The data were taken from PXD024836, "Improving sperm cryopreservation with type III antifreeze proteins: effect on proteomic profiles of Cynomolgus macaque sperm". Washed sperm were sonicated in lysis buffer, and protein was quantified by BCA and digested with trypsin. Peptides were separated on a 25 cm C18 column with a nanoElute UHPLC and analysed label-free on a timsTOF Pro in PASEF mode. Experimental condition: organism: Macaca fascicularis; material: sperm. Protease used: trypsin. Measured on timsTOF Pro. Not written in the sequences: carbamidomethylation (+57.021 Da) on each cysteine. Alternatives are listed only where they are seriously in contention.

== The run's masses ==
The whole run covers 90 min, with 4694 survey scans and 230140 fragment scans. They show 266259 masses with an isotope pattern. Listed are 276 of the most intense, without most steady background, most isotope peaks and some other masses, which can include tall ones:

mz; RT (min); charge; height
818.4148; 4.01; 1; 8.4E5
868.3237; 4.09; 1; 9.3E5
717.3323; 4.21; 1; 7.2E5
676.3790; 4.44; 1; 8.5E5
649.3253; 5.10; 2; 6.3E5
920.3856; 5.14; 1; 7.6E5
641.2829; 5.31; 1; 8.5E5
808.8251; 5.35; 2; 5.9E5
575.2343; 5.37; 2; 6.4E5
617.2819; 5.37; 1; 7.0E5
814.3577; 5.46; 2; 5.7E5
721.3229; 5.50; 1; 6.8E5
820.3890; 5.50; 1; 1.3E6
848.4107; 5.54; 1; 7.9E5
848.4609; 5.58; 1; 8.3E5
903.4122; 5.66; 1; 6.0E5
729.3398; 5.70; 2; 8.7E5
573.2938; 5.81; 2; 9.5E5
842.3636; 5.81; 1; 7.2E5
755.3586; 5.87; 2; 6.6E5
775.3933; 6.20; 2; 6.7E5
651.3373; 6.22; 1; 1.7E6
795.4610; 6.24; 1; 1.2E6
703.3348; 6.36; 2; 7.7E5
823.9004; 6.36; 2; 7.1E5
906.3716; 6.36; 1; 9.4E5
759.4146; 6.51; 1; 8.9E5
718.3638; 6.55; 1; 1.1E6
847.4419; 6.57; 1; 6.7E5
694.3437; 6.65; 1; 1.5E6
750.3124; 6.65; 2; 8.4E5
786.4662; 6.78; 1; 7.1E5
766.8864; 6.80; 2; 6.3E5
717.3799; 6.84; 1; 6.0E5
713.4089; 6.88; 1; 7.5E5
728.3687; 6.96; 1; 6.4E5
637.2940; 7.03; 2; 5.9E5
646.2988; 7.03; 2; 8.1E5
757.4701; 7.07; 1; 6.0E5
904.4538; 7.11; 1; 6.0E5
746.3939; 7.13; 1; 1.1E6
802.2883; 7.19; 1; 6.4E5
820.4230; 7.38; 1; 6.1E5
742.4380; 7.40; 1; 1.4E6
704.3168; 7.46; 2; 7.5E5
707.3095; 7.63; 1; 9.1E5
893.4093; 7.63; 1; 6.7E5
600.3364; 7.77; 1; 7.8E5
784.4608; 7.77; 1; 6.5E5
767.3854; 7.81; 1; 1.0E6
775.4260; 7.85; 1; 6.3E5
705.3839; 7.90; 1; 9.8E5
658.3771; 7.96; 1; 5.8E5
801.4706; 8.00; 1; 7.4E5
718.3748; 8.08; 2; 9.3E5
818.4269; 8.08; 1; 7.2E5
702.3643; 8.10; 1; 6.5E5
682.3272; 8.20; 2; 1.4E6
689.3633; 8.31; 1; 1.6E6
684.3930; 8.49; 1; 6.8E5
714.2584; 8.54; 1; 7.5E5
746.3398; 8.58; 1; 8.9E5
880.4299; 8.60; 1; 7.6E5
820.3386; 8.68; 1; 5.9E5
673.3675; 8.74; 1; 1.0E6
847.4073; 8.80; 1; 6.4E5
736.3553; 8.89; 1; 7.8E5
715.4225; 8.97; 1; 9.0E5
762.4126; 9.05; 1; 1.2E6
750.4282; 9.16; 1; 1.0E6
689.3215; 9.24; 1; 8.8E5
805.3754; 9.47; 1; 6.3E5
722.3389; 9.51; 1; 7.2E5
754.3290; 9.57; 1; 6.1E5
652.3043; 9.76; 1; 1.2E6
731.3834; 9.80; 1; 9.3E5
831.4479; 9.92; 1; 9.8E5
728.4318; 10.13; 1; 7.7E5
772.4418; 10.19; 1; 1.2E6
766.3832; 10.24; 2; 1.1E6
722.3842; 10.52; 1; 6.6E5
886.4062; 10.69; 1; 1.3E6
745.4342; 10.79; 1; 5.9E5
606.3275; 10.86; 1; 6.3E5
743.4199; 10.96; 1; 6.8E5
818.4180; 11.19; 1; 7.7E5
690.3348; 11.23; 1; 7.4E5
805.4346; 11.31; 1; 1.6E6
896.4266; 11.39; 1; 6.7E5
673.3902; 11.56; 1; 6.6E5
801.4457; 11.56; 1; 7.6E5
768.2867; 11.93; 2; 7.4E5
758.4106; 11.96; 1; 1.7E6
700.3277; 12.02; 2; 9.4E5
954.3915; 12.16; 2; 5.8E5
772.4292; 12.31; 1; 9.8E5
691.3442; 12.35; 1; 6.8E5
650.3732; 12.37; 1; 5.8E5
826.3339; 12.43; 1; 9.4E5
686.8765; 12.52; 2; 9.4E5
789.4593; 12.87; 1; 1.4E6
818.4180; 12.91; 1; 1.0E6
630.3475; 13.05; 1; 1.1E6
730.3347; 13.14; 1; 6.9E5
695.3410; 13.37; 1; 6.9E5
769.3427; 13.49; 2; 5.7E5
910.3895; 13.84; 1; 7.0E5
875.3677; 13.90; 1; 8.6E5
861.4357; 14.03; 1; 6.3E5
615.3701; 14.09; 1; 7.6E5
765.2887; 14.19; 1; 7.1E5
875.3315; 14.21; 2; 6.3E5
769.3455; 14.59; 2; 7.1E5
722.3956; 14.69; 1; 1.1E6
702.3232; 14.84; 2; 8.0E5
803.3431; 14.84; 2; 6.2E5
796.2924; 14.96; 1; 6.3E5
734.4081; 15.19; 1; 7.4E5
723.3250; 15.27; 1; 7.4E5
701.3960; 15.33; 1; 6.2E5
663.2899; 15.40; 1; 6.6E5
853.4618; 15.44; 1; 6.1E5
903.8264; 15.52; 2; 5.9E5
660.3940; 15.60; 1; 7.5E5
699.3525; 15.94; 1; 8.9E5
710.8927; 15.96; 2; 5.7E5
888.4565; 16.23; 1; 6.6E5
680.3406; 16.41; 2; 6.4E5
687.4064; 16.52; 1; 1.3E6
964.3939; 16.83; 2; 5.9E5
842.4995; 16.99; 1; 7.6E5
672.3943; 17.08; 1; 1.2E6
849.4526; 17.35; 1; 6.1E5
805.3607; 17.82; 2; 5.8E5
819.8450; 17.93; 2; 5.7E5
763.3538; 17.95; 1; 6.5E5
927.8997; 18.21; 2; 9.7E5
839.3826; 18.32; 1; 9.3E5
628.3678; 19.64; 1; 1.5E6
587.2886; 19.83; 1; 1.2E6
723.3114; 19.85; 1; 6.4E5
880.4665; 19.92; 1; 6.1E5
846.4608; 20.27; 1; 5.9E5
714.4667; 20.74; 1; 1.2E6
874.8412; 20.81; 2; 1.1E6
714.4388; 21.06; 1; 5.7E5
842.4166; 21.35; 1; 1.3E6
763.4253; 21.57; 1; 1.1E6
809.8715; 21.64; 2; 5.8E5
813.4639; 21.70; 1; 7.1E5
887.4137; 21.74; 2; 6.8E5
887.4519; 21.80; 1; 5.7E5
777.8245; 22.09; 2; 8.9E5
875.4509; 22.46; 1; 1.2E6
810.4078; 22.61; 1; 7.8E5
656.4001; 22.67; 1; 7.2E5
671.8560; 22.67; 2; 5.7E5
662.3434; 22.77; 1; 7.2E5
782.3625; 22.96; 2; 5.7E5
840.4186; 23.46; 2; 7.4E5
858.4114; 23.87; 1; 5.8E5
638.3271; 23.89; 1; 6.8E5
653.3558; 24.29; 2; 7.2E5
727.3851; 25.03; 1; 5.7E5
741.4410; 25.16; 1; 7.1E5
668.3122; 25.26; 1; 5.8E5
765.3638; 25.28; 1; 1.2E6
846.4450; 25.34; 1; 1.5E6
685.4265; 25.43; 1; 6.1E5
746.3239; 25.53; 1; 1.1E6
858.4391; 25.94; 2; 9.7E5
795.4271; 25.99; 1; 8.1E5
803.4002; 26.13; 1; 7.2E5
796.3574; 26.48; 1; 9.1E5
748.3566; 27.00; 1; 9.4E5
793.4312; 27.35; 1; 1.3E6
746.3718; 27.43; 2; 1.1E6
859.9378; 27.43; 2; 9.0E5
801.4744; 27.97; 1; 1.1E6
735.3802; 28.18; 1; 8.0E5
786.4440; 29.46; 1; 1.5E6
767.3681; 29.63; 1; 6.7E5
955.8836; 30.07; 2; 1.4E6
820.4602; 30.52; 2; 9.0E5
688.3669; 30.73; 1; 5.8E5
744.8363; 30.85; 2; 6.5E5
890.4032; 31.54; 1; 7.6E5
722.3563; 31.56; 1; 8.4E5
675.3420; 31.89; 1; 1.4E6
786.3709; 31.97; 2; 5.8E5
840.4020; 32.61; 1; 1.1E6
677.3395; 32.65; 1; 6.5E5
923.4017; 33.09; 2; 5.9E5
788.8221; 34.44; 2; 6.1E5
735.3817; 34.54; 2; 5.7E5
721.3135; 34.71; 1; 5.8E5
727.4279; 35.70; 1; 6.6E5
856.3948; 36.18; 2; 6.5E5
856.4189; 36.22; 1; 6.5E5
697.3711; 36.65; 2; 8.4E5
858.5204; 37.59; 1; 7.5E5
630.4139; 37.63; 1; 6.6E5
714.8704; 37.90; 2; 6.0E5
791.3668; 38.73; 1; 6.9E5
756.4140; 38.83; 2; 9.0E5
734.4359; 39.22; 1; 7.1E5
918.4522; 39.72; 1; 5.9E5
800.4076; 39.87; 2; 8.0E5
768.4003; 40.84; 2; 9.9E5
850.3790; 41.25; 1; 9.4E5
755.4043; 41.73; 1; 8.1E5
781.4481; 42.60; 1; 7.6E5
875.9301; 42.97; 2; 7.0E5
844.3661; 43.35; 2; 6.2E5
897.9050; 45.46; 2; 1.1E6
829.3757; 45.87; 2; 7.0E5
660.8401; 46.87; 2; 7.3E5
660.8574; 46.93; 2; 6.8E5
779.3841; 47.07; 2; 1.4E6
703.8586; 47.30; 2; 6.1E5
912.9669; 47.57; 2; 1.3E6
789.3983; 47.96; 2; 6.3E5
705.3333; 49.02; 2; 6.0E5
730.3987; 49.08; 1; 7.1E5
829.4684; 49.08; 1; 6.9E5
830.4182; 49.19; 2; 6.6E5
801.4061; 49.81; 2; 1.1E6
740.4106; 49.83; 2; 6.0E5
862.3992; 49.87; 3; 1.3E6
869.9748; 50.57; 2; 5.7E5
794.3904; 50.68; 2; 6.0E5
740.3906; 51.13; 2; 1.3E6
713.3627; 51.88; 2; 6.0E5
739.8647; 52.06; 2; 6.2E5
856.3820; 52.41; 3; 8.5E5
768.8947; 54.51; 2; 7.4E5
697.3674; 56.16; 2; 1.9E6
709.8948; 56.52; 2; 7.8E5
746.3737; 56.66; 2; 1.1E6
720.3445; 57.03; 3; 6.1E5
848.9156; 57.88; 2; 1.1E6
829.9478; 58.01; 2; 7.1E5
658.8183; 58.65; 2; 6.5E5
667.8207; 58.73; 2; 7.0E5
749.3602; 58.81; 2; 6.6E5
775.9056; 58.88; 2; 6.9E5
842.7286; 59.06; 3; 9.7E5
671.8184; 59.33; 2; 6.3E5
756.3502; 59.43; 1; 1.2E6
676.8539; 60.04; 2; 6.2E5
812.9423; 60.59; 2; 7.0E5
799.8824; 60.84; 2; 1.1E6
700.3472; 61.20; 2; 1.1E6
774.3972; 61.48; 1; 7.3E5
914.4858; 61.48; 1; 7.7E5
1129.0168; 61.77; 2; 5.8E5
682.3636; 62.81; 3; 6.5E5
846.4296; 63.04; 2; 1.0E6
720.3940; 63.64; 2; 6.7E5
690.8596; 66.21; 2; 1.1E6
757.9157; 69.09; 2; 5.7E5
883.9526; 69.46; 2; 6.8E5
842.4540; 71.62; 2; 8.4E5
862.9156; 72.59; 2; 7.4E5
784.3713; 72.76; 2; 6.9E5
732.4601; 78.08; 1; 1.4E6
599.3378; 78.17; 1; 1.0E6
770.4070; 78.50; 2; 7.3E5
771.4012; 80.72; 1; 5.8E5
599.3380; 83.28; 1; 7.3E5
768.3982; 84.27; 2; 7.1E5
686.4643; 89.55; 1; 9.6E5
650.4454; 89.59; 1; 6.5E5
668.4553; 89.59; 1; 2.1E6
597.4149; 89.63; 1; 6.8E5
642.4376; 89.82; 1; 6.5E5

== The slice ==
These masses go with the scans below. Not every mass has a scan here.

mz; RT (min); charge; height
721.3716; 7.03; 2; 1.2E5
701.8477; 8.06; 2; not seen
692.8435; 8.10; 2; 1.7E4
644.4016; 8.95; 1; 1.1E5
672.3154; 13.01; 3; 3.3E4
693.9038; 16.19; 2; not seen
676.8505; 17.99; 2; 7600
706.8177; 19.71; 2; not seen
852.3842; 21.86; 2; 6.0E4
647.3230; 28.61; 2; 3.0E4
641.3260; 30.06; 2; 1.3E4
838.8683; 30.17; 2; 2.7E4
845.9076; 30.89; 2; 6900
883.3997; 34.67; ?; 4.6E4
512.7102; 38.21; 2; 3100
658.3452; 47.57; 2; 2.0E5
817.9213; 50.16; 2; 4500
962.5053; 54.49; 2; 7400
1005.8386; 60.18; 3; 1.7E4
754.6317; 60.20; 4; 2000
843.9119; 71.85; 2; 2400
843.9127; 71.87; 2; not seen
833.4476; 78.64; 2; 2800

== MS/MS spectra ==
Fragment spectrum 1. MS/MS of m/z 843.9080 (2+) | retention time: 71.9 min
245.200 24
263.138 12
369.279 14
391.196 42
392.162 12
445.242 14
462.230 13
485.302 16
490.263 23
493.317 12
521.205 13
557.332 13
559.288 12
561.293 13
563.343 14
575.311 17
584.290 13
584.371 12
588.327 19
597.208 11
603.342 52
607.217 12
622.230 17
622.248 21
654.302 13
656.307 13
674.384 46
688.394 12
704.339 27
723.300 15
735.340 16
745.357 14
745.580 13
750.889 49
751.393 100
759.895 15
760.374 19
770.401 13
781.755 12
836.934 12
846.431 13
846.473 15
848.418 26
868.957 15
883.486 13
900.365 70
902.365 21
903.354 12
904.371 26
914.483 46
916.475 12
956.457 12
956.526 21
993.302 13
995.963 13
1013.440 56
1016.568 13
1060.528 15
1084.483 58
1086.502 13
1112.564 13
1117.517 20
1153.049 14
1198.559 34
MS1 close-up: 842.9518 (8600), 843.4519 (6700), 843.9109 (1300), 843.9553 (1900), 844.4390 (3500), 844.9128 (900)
Possible identities:
* VYQVLAIMDFNSMR (confidence 0.99)
Assigned peaks: 654.302 [y5], 900.365 [y7], 1013.440 [y8], 1084.483 [y9], 263.138 [b2], 391.196 [b3], 490.263 [b4], 603.342 [b5], 674.384 [b6], 704.339 [y12-NH3++]

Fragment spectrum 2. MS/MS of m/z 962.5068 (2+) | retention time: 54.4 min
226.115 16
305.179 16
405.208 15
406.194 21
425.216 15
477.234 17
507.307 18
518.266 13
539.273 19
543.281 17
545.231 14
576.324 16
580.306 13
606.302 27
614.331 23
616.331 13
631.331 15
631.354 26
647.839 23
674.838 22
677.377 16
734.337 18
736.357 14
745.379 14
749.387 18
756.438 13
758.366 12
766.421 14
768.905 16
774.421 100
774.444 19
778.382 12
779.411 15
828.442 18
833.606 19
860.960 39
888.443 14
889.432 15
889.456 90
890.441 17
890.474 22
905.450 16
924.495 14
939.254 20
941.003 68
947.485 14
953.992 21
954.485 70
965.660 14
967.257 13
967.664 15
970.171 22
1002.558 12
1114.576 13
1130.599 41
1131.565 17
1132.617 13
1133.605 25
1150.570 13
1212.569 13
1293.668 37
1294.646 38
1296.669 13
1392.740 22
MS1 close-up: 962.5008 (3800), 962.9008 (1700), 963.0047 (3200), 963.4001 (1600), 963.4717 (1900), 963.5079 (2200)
Possible identities:
* FGIAAK(+43.01)YQLDPTASISAK (confidence 0.40)
Assigned peaks: 305.179 [y3], 576.324 [y6], 677.377 [y7], 774.444 [y8], 889.456 [y9], 1002.558 [y10], 1130.599 [y11], 1293.668 [y12], 631.354 [b6], 1150.570 [b10], 674.838 [b12++], 756.438 [y8-H2O], 614.331 [b6-NH3], 905.450 [b8-NH3], 745.379 [b14-NH3++], 953.992 [p-NH3++], 405.208 [internal YQL]

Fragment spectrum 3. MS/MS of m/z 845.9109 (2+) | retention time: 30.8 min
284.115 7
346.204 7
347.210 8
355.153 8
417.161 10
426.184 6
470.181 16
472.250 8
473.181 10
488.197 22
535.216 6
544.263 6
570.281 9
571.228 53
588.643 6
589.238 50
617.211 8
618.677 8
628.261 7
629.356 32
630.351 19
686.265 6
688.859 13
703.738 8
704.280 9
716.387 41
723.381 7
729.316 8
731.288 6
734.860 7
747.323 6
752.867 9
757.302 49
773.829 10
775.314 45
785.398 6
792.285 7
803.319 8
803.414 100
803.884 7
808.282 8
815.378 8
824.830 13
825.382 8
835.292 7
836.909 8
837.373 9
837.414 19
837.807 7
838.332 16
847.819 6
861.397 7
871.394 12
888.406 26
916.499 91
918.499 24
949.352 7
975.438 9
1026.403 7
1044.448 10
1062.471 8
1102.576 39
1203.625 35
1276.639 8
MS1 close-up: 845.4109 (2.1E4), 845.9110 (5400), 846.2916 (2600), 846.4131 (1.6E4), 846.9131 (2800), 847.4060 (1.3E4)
Possible identities:
* GEETATWISSPSVAQK (confidence 0.99)
Assigned peaks: 346.204 [y3], 629.356 [y6], 716.387 [y7], 803.414 [y8], 916.499 [y9], 1102.576 [y10], 1203.625 [y11], 752.867 [y14++], 417.161 [b4], 488.197 [b5], 589.238 [b6], 775.314 [b7], 888.406 [b8], 975.438 [b9], 1062.471 [b10], 785.398 [y8-H2O], 470.181 [b5-H2O], 571.228 [b6-H2O], 757.302 [b7-H2O], 1044.448 [b10-H2O], 747.323 [a7], 836.909 [p-H2O++], 837.414 [p-NH3++], 472.250 [internal ATWI]

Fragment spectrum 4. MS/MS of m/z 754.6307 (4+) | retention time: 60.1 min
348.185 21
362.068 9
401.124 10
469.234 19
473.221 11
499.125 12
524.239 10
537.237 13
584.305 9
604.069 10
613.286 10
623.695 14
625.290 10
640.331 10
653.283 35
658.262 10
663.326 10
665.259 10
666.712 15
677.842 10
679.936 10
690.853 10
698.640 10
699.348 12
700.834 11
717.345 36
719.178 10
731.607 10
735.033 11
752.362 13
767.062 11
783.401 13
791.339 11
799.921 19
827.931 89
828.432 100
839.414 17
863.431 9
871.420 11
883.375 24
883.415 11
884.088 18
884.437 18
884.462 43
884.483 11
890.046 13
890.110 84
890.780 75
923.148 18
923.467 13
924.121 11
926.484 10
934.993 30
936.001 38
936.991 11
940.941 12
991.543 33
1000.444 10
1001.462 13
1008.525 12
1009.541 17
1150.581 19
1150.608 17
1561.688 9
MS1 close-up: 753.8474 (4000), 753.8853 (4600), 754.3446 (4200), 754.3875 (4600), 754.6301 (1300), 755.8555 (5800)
Possible identities:
* TFVPGSQPGEFTLGNIQNHPGLTSYVVR (confidence 0.90)
Assigned peaks: 991.543 [y9], 827.931 [y15++], 884.483 [y16++], 934.993 [y17++], 1008.525 [y18++], 767.062 [y21+++], 890.110 [y25+++], 923.148 [y26+++], 348.185 [b3], 717.345 [b7], 871.420 [b9], 1000.444 [b10], 926.484 [y17-NH3++], 699.348 [b7-H2O], 524.239 [internal PGSQPG], 828.432 [y15++ isotope]

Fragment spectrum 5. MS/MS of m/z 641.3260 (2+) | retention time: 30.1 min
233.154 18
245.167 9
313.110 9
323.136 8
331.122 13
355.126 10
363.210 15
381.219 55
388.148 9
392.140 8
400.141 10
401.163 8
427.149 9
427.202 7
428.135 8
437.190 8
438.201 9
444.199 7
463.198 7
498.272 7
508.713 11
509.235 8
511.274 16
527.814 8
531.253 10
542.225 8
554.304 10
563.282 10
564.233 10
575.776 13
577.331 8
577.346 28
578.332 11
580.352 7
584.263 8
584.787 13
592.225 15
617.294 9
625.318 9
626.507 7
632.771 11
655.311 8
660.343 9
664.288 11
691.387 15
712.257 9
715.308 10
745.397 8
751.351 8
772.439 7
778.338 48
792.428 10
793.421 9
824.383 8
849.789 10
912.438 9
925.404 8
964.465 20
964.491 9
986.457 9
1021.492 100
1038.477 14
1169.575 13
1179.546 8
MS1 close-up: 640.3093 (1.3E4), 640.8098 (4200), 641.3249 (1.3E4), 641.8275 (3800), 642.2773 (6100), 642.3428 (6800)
Possible identities:
* LFGGDTNPVHPK (confidence 0.99)
Assigned peaks: 381.219 [y3], 577.346 [y5], 691.387 [y6], 792.428 [y7], 964.491 [y9], 1021.492 [y10], 584.787 [y11++], 1038.477 [b10], 363.210 [y3-H2O], 575.776 [y11-H2O++], 313.110 [internal DTN-H2O], 331.122 [internal DTN]

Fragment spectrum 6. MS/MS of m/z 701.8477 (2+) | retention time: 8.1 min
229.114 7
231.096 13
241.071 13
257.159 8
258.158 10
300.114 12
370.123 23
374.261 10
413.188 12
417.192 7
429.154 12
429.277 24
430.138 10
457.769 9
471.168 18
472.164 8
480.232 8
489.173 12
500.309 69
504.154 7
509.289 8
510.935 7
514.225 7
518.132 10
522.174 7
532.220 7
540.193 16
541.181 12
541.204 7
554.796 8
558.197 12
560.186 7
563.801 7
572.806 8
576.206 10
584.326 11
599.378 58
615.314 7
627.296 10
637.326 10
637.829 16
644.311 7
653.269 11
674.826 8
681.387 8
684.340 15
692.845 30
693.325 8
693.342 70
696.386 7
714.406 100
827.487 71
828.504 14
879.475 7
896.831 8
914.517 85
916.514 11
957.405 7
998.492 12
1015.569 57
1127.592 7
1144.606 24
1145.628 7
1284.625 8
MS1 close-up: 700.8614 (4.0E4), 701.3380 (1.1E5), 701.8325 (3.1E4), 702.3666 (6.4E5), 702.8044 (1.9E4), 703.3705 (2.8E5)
Possible identities:
* EEETSIDVAGKPK (confidence 0.99)
Assigned peaks: 429.277 [y4], 500.309 [y5], 599.378 [y6], 714.406 [y7], 827.487 [y8], 914.517 [y9], 1015.569 [y10], 1144.606 [y11], 572.806 [y11++], 637.326 [y12++], 489.173 [b4], 576.206 [b5], 563.801 [y11-H2O++], 370.123 [b3-H2O], 471.168 [b4-H2O], 558.197 [b5-H2O], 231.096 [a2], 692.845 [p-H2O++], 229.114 [internal ID], 257.159 [internal AGK], 417.192 [internal TSID]

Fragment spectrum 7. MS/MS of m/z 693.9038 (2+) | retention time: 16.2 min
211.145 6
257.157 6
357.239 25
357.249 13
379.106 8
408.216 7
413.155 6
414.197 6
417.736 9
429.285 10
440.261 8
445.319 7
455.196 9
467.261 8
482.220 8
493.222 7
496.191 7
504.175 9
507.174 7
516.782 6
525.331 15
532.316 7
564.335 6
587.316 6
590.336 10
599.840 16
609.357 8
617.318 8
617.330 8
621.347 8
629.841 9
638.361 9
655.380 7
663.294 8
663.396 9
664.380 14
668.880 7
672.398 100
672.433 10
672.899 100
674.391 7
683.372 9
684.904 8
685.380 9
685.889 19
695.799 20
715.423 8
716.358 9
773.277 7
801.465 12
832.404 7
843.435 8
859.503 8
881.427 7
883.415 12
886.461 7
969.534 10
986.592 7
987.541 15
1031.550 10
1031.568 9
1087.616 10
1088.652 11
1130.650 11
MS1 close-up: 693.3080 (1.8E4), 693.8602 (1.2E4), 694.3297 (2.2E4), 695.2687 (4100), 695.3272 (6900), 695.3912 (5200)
Possible identities: unknown

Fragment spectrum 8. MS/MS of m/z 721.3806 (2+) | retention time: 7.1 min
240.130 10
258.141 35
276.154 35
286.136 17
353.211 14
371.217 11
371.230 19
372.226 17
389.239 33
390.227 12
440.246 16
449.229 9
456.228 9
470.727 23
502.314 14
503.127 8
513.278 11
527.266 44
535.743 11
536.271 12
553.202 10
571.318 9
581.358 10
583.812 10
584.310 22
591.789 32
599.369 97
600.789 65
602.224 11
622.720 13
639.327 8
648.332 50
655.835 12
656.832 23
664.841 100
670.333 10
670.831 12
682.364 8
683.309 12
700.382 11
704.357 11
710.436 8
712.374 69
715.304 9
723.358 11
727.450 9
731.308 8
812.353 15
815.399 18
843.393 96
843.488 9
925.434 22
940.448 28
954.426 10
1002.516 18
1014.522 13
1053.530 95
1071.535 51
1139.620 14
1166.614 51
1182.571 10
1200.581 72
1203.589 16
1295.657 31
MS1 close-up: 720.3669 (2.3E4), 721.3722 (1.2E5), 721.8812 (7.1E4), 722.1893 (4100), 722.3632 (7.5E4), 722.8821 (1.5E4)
Possible identities:
* EKYDGHLPIEIK (confidence 0.95)
Assigned peaks: 389.239 [y3], 502.314 [y4], 599.369 [y5], 258.141 [b2], 843.393 [b7], 940.448 [b8], 470.727 [b8++], 1053.530 [b9], 527.266 [b9++], 1182.571 [b10], 591.789 [b10++], 1295.657 [b11], 648.332 [b11++], 371.230 [y3-H2O], 581.358 [y5-H2O], 1166.614 [y10-H2O], 583.812 [y10-H2O++], 584.310 [y10-NH3++], 240.130 [b2-H2O], 639.327 [b11-H2O++], 815.399 [a7], 712.374 [p-H2O++]

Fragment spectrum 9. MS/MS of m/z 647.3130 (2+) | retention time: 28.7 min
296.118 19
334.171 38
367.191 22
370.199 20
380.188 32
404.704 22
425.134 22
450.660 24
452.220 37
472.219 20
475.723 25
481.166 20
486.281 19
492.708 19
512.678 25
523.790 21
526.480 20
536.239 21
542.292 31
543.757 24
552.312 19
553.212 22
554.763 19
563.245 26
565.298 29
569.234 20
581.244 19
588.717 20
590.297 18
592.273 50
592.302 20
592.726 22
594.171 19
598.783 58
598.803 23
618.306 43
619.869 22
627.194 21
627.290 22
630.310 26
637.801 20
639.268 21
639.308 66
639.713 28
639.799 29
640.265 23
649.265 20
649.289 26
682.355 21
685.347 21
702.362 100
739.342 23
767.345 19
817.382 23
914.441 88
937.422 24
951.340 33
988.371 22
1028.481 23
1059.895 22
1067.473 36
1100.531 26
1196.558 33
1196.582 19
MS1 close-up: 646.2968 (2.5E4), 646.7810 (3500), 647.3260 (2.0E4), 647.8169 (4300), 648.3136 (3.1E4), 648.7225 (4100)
Possible identities:
* PPANPDHIGGYR (confidence 0.99)
Assigned peaks: 452.220 [y4], 565.298 [y5], 702.362 [y6], 817.382 [y7], 914.441 [y8], 1028.481 [y9], 1196.582 [y11], 598.803 [y11++], 380.188 [b4], 592.273 [b6], 685.347 [y6-NH3]

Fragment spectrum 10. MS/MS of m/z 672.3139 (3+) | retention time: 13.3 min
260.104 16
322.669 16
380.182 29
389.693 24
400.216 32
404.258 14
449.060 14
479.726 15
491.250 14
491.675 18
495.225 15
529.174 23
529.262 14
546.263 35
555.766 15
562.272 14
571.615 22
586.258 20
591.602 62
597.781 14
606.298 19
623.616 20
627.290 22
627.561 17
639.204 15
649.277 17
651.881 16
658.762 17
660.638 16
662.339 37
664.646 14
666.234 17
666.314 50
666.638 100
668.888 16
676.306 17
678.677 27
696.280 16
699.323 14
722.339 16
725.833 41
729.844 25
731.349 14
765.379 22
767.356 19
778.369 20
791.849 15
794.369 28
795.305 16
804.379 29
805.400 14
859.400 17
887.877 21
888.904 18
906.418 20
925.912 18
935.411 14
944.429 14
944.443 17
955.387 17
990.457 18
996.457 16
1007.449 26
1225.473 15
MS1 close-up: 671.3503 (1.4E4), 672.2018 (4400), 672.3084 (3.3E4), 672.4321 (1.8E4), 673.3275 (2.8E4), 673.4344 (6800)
Possible identities:
* EIGQHVTGWTEDEETRK (confidence 0.99)
Assigned peaks: 404.258 [y3], 662.339 [y5], 906.418 [y7], 1007.449 [y8], 676.306 [y11++], 725.833 [y12++], 794.369 [y13++], 591.602 [y15+++], 765.379 [b7], 322.669 [y5-H2O++], 380.182 [y6-H2O++], 495.225 [y8-H2O++], 804.379 [b8-H2O], 990.457 [b9-H2O], 546.263 [b10-H2O++], 925.912 [b16-H2O++], 666.314 [p-H2O+++], 666.638 [p-NH3+++]

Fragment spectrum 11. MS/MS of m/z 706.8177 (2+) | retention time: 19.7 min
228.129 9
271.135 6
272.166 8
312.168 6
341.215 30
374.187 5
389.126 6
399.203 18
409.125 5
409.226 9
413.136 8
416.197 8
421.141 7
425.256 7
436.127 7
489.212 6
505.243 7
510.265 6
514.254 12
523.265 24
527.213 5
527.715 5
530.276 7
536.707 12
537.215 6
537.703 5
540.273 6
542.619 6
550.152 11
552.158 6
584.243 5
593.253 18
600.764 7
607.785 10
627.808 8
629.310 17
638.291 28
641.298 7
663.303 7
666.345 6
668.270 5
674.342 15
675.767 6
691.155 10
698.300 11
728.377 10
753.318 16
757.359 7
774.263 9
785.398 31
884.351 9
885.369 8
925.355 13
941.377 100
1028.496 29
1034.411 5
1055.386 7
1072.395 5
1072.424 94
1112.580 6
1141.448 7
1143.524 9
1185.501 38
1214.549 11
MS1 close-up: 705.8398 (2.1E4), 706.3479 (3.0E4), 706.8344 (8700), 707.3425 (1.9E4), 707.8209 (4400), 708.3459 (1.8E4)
Possible identities:
* NLIMGMDDNHPR (confidence 0.99)
Assigned peaks: 272.166 [y2], 409.226 [y3], 523.265 [y4], 638.291 [y5], 753.318 [y6], 884.351 [y7], 941.377 [y8], 1072.424 [y9], 536.707 [y9++], 1185.501 [y10], 593.253 [y10++], 228.129 [b2], 341.215 [b3], 1141.448 [b10], 1055.386 [y9-NH3], 527.715 [y9-H2O++], 584.243 [y10-H2O++], 698.300 [p-NH3++]

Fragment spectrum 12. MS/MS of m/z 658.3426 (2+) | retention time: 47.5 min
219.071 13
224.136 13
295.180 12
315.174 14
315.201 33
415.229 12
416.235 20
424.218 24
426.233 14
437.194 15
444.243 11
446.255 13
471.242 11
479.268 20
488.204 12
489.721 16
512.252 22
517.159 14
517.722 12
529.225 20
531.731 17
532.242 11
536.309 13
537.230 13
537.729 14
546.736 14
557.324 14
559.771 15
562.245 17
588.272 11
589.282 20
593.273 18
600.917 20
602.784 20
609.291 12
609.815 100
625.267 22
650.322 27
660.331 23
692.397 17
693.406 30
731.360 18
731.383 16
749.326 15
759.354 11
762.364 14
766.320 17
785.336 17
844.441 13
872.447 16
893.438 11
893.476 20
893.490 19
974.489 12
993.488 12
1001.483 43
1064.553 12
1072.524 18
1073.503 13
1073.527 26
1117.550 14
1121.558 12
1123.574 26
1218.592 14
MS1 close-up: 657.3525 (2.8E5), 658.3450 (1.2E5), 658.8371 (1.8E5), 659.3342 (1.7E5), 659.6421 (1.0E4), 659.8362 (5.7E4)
Possible identities:
* PPGATYTAIEAPK (confidence 0.99)
Assigned peaks: 315.201 [y3], 444.243 [y4], 557.324 [y5], 1064.553 [y10], 1121.558 [y11], 609.815 [y12++], 424.218 [b5], 759.354 [b8], 872.447 [b9], 1001.483 [b10], 1072.524 [b11], 426.233 [y4-H2O], 224.136 [a3]

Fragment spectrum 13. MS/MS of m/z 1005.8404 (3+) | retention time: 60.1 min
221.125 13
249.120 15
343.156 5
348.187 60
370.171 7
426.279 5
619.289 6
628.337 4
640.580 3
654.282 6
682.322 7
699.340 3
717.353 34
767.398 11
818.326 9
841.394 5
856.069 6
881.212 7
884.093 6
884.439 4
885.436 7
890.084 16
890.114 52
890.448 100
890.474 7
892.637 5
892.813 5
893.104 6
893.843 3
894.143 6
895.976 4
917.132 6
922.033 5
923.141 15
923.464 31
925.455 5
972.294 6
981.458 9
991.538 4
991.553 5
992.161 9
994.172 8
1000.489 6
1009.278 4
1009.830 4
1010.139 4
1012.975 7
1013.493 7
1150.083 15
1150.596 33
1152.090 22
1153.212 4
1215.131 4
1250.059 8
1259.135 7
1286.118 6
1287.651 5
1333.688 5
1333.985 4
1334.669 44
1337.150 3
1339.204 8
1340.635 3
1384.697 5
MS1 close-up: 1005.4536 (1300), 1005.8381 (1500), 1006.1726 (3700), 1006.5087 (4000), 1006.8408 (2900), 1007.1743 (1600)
Same neutral mass as scan 4, at another charge and at about the same time. Shared peaks include scan 4's b3, b7, y9, y25+++ and y26+++.
Possible identities:
* TFVPGSQPGEFTLGNIQNHPGLTSYVVR (confidence 0.60)
Assigned peaks: 991.553 [y9], 1150.083 [y21++], 1286.118 [y24++], 1334.669 [y25++], 890.114 [y25+++], 923.141 [y26+++], 249.120 [b2], 348.187 [b3], 717.353 [b7], 1000.489 [b10], 1012.975 [b19++], 699.340 [b7-H2O], 221.125 [a2], 370.171 [internal PGSQ], 890.448 [y25+++ isotope]

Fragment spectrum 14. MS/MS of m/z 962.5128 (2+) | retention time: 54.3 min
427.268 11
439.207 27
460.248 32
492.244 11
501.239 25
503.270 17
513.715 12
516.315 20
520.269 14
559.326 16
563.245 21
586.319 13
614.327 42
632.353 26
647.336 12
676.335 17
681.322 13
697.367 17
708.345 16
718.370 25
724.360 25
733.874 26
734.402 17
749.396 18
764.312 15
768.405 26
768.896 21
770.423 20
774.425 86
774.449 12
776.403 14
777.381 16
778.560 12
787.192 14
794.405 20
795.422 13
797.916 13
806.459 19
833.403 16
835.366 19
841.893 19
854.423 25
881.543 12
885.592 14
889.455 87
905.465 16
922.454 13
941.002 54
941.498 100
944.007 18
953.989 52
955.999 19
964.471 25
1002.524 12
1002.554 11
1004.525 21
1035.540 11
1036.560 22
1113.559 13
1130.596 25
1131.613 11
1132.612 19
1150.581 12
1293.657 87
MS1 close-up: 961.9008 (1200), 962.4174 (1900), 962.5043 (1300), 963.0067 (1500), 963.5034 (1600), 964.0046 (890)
Possible identities:
* FGIAAK(+43.01)YQLDPTASISAK (confidence 0.40)
Assigned peaks: 774.425 [y8], 889.455 [y9], 1002.554 [y10], 1130.596 [y11], 1293.657 [y12], 647.336 [y12++], 768.405 [y14++], 460.248 [b5], 794.405 [b7], 922.454 [b8], 1035.540 [b9], 1150.581 [b10], 1113.559 [y11-NH3], 724.360 [y13-NH3++], 795.422 [y15-NH3++], 614.327 [b6-NH3], 776.403 [b7-H2O], 777.381 [b7-NH3], 905.465 [b8-NH3], 953.989 [p-NH3++]

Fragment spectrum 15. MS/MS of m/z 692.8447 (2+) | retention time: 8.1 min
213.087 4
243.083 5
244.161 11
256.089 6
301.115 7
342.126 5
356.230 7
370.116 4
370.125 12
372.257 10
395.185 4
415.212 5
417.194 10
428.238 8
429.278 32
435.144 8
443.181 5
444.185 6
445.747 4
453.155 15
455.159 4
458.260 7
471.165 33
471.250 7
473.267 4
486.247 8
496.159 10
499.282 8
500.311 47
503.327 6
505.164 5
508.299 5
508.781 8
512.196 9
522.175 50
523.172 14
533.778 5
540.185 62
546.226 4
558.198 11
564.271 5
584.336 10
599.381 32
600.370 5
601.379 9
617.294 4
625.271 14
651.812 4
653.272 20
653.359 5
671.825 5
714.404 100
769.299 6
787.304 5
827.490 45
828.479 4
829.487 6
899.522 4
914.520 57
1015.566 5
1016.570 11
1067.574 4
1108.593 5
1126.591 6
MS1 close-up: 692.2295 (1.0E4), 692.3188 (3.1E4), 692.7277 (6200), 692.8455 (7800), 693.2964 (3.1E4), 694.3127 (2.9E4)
Compared with scan 6, this peptide measures about 18.01 Da lighter. Shared peaks include scan 6's y4, y5, y6, y7, y8, y9 and y10. Moved by the same mass: that scan's b4 to 471.165, b5 to 558.198.
Possible identities:
* (-18.01)-EEETSIDVAGKPK (confidence 0.65)
Assigned peaks: 244.161 [y2], 372.257 [y3], 429.278 [y4], 500.311 [y5], 599.381 [y6], 714.404 [y7], 827.490 [y8], 914.520 [y9], 1015.566 [y10], 370.125 [b3], 471.165 [b4], 558.198 [b5], 499.282 [y10-H2O++], 1126.591 [y11-H2O], 453.155 [b4-H2O], 540.185 [b5-H2O], 653.272 [b6-H2O], 213.087 [a2], 342.126 [a3], 415.212 [internal SIDV], 417.194 [internal TSID]

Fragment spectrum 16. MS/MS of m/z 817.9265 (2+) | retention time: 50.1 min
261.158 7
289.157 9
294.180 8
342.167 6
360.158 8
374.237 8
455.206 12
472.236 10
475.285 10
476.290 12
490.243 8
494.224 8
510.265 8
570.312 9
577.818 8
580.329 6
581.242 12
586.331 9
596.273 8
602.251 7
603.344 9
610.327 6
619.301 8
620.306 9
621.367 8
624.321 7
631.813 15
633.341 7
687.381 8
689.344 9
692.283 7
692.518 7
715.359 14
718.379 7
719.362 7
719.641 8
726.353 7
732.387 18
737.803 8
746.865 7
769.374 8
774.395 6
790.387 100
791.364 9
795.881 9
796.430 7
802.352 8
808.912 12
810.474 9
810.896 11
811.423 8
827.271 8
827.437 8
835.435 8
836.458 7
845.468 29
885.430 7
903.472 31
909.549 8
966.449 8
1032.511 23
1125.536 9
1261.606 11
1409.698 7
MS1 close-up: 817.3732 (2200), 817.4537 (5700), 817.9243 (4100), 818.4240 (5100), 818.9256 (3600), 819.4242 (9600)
Possible identities:
* IFITQQ(+0.98)IPISDSSGK (confidence 0.90)
Assigned peaks: 790.387 [y8], 903.472 [y9], 1032.511 [y10], 1261.606 [y12], 261.158 [b2], 374.237 [b3], 475.285 [b4], 603.344 [b5], 732.387 [b6], 845.468 [b7], 715.359 [b6-NH3], 808.912 [p-H2O++], 472.236 [internal ITQQ(+0.98)]

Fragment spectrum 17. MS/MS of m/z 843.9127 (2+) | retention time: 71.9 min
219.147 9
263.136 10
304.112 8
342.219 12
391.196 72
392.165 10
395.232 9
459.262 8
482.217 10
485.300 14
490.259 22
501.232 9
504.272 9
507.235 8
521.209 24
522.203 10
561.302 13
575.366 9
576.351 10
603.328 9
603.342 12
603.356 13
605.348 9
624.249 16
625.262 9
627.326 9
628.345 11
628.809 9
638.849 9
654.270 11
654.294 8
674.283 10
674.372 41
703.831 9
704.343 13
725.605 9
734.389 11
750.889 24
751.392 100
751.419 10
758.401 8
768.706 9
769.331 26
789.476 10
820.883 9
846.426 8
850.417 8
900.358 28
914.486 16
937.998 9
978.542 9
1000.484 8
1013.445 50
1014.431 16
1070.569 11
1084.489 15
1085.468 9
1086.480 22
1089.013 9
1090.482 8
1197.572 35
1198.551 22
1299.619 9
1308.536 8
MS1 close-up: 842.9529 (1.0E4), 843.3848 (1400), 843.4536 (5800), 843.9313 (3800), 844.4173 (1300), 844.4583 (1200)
The same precursor as scan 1 and at about the same time. Shared peaks include that scan's b2, b3, b4, b5, y5, y7, y8 and y9.
Possible identities:
* VYQVLAIMDFNSMR (confidence 0.99)
Assigned peaks: 507.235 [y4], 654.294 [y5], 769.331 [y6], 900.358 [y7], 1013.445 [y8], 1084.489 [y9], 1197.572 [y10], 263.136 [b2], 391.196 [b3], 490.259 [b4], 603.356 [b5], 704.343 [y12-NH3++]

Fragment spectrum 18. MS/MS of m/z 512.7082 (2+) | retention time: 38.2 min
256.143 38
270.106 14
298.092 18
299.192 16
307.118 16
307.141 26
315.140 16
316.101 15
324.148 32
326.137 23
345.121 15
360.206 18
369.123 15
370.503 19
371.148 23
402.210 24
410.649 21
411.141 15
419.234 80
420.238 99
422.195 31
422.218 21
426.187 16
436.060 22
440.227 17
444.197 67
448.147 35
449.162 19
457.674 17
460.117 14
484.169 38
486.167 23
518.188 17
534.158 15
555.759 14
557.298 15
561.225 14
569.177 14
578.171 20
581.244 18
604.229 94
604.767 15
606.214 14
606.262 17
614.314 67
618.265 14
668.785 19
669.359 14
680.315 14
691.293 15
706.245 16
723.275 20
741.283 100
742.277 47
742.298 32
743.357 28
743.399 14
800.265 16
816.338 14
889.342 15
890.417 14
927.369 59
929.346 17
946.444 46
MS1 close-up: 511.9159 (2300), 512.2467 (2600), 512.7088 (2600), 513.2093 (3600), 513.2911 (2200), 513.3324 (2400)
Possible identities:
* PWHCHCK (confidence 0.99)
Assigned peaks: 307.141 [y2], 444.197 [y3], 604.229 [y4], 741.283 [y5], 371.148 [y5++], 927.369 [y6], 426.187 [y3-H2O], 256.143 [a2], 484.169 [internal WHC]

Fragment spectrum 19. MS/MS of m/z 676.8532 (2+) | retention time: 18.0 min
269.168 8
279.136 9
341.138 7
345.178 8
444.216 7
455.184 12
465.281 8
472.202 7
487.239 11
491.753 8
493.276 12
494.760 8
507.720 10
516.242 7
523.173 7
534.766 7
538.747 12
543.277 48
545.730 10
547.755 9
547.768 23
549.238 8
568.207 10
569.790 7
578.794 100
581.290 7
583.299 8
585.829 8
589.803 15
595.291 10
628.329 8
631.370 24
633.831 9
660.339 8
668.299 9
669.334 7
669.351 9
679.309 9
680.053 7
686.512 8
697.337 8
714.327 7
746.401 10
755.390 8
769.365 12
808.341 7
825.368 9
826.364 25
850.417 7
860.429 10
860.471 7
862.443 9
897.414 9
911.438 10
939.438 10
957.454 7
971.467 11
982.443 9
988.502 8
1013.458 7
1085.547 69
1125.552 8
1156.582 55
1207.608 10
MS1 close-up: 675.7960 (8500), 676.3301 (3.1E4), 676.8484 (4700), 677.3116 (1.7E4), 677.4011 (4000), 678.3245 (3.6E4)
Possible identities:
* PVAPQNDKNEIK (confidence 0.99)
Assigned peaks: 631.370 [y5], 746.401 [y6], 860.429 [y7], 988.502 [y8], 1085.547 [y9], 543.277 [y9++], 1156.582 [y10], 578.794 [y10++], 628.329 [y11++], 493.276 [b5], 971.467 [y8-NH3], 534.766 [y9-NH3++], 569.790 [y10-H2O++], 538.747 [b10-NH3++], 595.291 [b11-NH3++], 465.281 [a5], 455.184 [internal PQND]

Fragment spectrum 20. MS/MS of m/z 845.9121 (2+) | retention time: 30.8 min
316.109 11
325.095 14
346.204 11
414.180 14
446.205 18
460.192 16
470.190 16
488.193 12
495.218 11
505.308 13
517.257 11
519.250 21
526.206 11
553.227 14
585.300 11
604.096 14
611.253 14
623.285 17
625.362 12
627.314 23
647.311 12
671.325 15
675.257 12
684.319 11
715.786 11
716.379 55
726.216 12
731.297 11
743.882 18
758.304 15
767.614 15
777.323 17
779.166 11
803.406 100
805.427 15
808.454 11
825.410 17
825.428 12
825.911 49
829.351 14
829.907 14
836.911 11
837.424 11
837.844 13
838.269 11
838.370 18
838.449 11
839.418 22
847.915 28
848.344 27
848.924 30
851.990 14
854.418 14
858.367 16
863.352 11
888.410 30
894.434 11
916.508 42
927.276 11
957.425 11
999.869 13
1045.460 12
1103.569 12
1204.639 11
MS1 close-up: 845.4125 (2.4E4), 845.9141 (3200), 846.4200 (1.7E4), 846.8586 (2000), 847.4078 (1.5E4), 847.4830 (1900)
Same precursor as scan 3 and at about the same time. Shared peaks include scan 3's b5, b8, y3, y7, y8 and y9.
Possible identities:
* GEETATWISSPSVAQK (confidence 0.90)
Assigned peaks: 346.204 [y3], 716.379 [y7], 803.406 [y8], 916.508 [y9], 316.109 [b3], 488.193 [b5], 888.410 [b8], 743.882 [y14-H2O++], 470.190 [b5-H2O], 957.425 [b9-H2O], 836.911 [p-H2O++]

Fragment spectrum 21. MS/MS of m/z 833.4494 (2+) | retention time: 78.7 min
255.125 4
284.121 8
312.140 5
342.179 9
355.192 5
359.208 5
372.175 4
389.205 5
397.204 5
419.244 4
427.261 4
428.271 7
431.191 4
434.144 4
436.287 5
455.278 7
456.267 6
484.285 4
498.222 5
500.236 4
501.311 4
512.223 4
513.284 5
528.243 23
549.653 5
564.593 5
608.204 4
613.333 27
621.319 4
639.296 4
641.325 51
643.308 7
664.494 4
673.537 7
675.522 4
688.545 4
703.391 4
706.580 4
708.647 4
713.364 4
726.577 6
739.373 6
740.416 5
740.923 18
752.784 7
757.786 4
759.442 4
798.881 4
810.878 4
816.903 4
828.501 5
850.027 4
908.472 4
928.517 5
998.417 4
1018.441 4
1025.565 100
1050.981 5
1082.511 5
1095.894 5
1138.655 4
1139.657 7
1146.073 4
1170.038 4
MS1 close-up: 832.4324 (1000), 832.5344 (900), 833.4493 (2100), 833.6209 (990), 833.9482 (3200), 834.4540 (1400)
Possible identities:
* GEPLMLPPPLELGFR (confidence 0.90)
Assigned peaks: 928.517 [y8], 1025.565 [y9], 513.284 [y9++], 1138.655 [y10], 740.416 [y13++], 284.121 [b3], 397.204 [b4], 528.243 [b5], 641.325 [b6], 613.333 [a6], 342.179 [internal PLM]

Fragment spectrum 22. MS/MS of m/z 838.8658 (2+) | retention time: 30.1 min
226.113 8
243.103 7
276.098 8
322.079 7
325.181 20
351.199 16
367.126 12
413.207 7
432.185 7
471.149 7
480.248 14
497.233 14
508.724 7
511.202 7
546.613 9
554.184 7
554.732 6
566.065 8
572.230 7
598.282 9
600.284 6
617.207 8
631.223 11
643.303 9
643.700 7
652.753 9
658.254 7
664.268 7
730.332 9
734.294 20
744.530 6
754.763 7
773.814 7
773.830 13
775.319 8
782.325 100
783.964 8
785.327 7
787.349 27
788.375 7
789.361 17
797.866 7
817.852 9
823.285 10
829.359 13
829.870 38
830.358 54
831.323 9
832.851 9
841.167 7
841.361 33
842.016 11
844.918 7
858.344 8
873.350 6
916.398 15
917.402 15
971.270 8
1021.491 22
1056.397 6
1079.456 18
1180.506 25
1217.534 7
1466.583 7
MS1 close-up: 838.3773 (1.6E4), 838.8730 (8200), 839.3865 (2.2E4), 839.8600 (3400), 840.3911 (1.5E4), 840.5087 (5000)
Possible identities:
* LPNGDTYEGSYEFGK (confidence 0.99)
Assigned peaks: 351.199 [y3], 480.248 [y4], 643.303 [y5], 730.332 [y6], 787.349 [y7], 916.398 [y8], 1079.456 [y9], 1180.506 [y10], 1466.583 [y13], 782.325 [y14++], 325.181 [b3], 497.233 [b5], 598.282 [b6], 773.814 [y14-NH3++], 873.350 [b8-NH3], 829.870 [p-H2O++], 830.358 [p-NH3++], 917.402 [y8 isotope]

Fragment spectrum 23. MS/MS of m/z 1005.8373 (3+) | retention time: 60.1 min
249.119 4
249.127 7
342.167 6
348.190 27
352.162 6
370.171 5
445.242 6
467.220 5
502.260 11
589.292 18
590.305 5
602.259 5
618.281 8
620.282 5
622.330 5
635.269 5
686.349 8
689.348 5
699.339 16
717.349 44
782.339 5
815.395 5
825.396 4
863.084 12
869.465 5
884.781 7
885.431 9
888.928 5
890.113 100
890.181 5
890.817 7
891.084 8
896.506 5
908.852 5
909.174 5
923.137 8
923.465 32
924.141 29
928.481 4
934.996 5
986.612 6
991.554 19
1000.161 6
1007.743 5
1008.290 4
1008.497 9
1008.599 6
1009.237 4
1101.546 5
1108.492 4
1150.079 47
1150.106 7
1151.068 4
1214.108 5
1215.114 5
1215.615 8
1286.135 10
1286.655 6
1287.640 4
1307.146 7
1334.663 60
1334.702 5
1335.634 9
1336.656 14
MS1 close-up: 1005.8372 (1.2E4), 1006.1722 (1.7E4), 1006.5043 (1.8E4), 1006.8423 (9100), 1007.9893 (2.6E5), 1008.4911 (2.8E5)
Same neutral mass as scan 4, in a different charge state and at about the same time. Shared peaks include that scan's b3, b7, y9, y17++, y25+++ and y26+++.
Possible identities:
* TFVPGSQPGEFTLGNIQNHPGLTSYVVR (confidence 0.90)
Assigned peaks: 991.554 [y9], 934.996 [y17++], 1101.546 [y20++], 1150.106 [y21++], 1214.108 [y22++], 1286.135 [y24++], 1334.663 [y25++], 890.113 [y25+++], 923.137 [y26+++], 249.127 [b2], 348.190 [b3], 445.242 [b4], 502.260 [b5], 589.292 [b6], 717.349 [b7], 699.339 [b7-H2O], 1000.161 [p-NH3+++], 370.171 [internal PGSQ], 467.220 [internal PGSQP]

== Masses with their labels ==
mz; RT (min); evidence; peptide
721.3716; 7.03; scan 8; EKYDGHLPIEIK
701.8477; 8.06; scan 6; EEETSIDVAGKPK
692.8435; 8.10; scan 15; (-18.01)-EEETSIDVAGKPK (uncertain)
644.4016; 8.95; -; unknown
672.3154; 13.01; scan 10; EIGQHVTGWTEDEETRK
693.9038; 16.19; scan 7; unknown
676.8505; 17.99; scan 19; PVAPQNDKNEIK
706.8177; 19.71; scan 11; NLIMGMDDNHPR
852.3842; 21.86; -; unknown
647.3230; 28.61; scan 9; PPANPDHIGGYR
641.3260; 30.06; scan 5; LFGGDTNPVHPK
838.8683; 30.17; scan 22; LPNGDTYEGSYEFGK
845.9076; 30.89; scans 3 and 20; GEETATWISSPSVAQK
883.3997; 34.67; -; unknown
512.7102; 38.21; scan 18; PWHCHCK
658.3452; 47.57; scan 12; PPGATYTAIEAPK
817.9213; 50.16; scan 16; IFITQQ(+0.98)IPISDSSGK
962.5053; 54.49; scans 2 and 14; FGIAAK(+43.01)YQLDPTASISAK (only a guess)
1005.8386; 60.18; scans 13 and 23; TFVPGSQPGEFTLGNIQNHPGLTSYVVR
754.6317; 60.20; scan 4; TFVPGSQPGEFTLGNIQNHPGLTSYVVR
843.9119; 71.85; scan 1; VYQVLAIMDFNSMR
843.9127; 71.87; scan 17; VYQVLAIMDFNSMR
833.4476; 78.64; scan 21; GEPLMLPPPLELGFR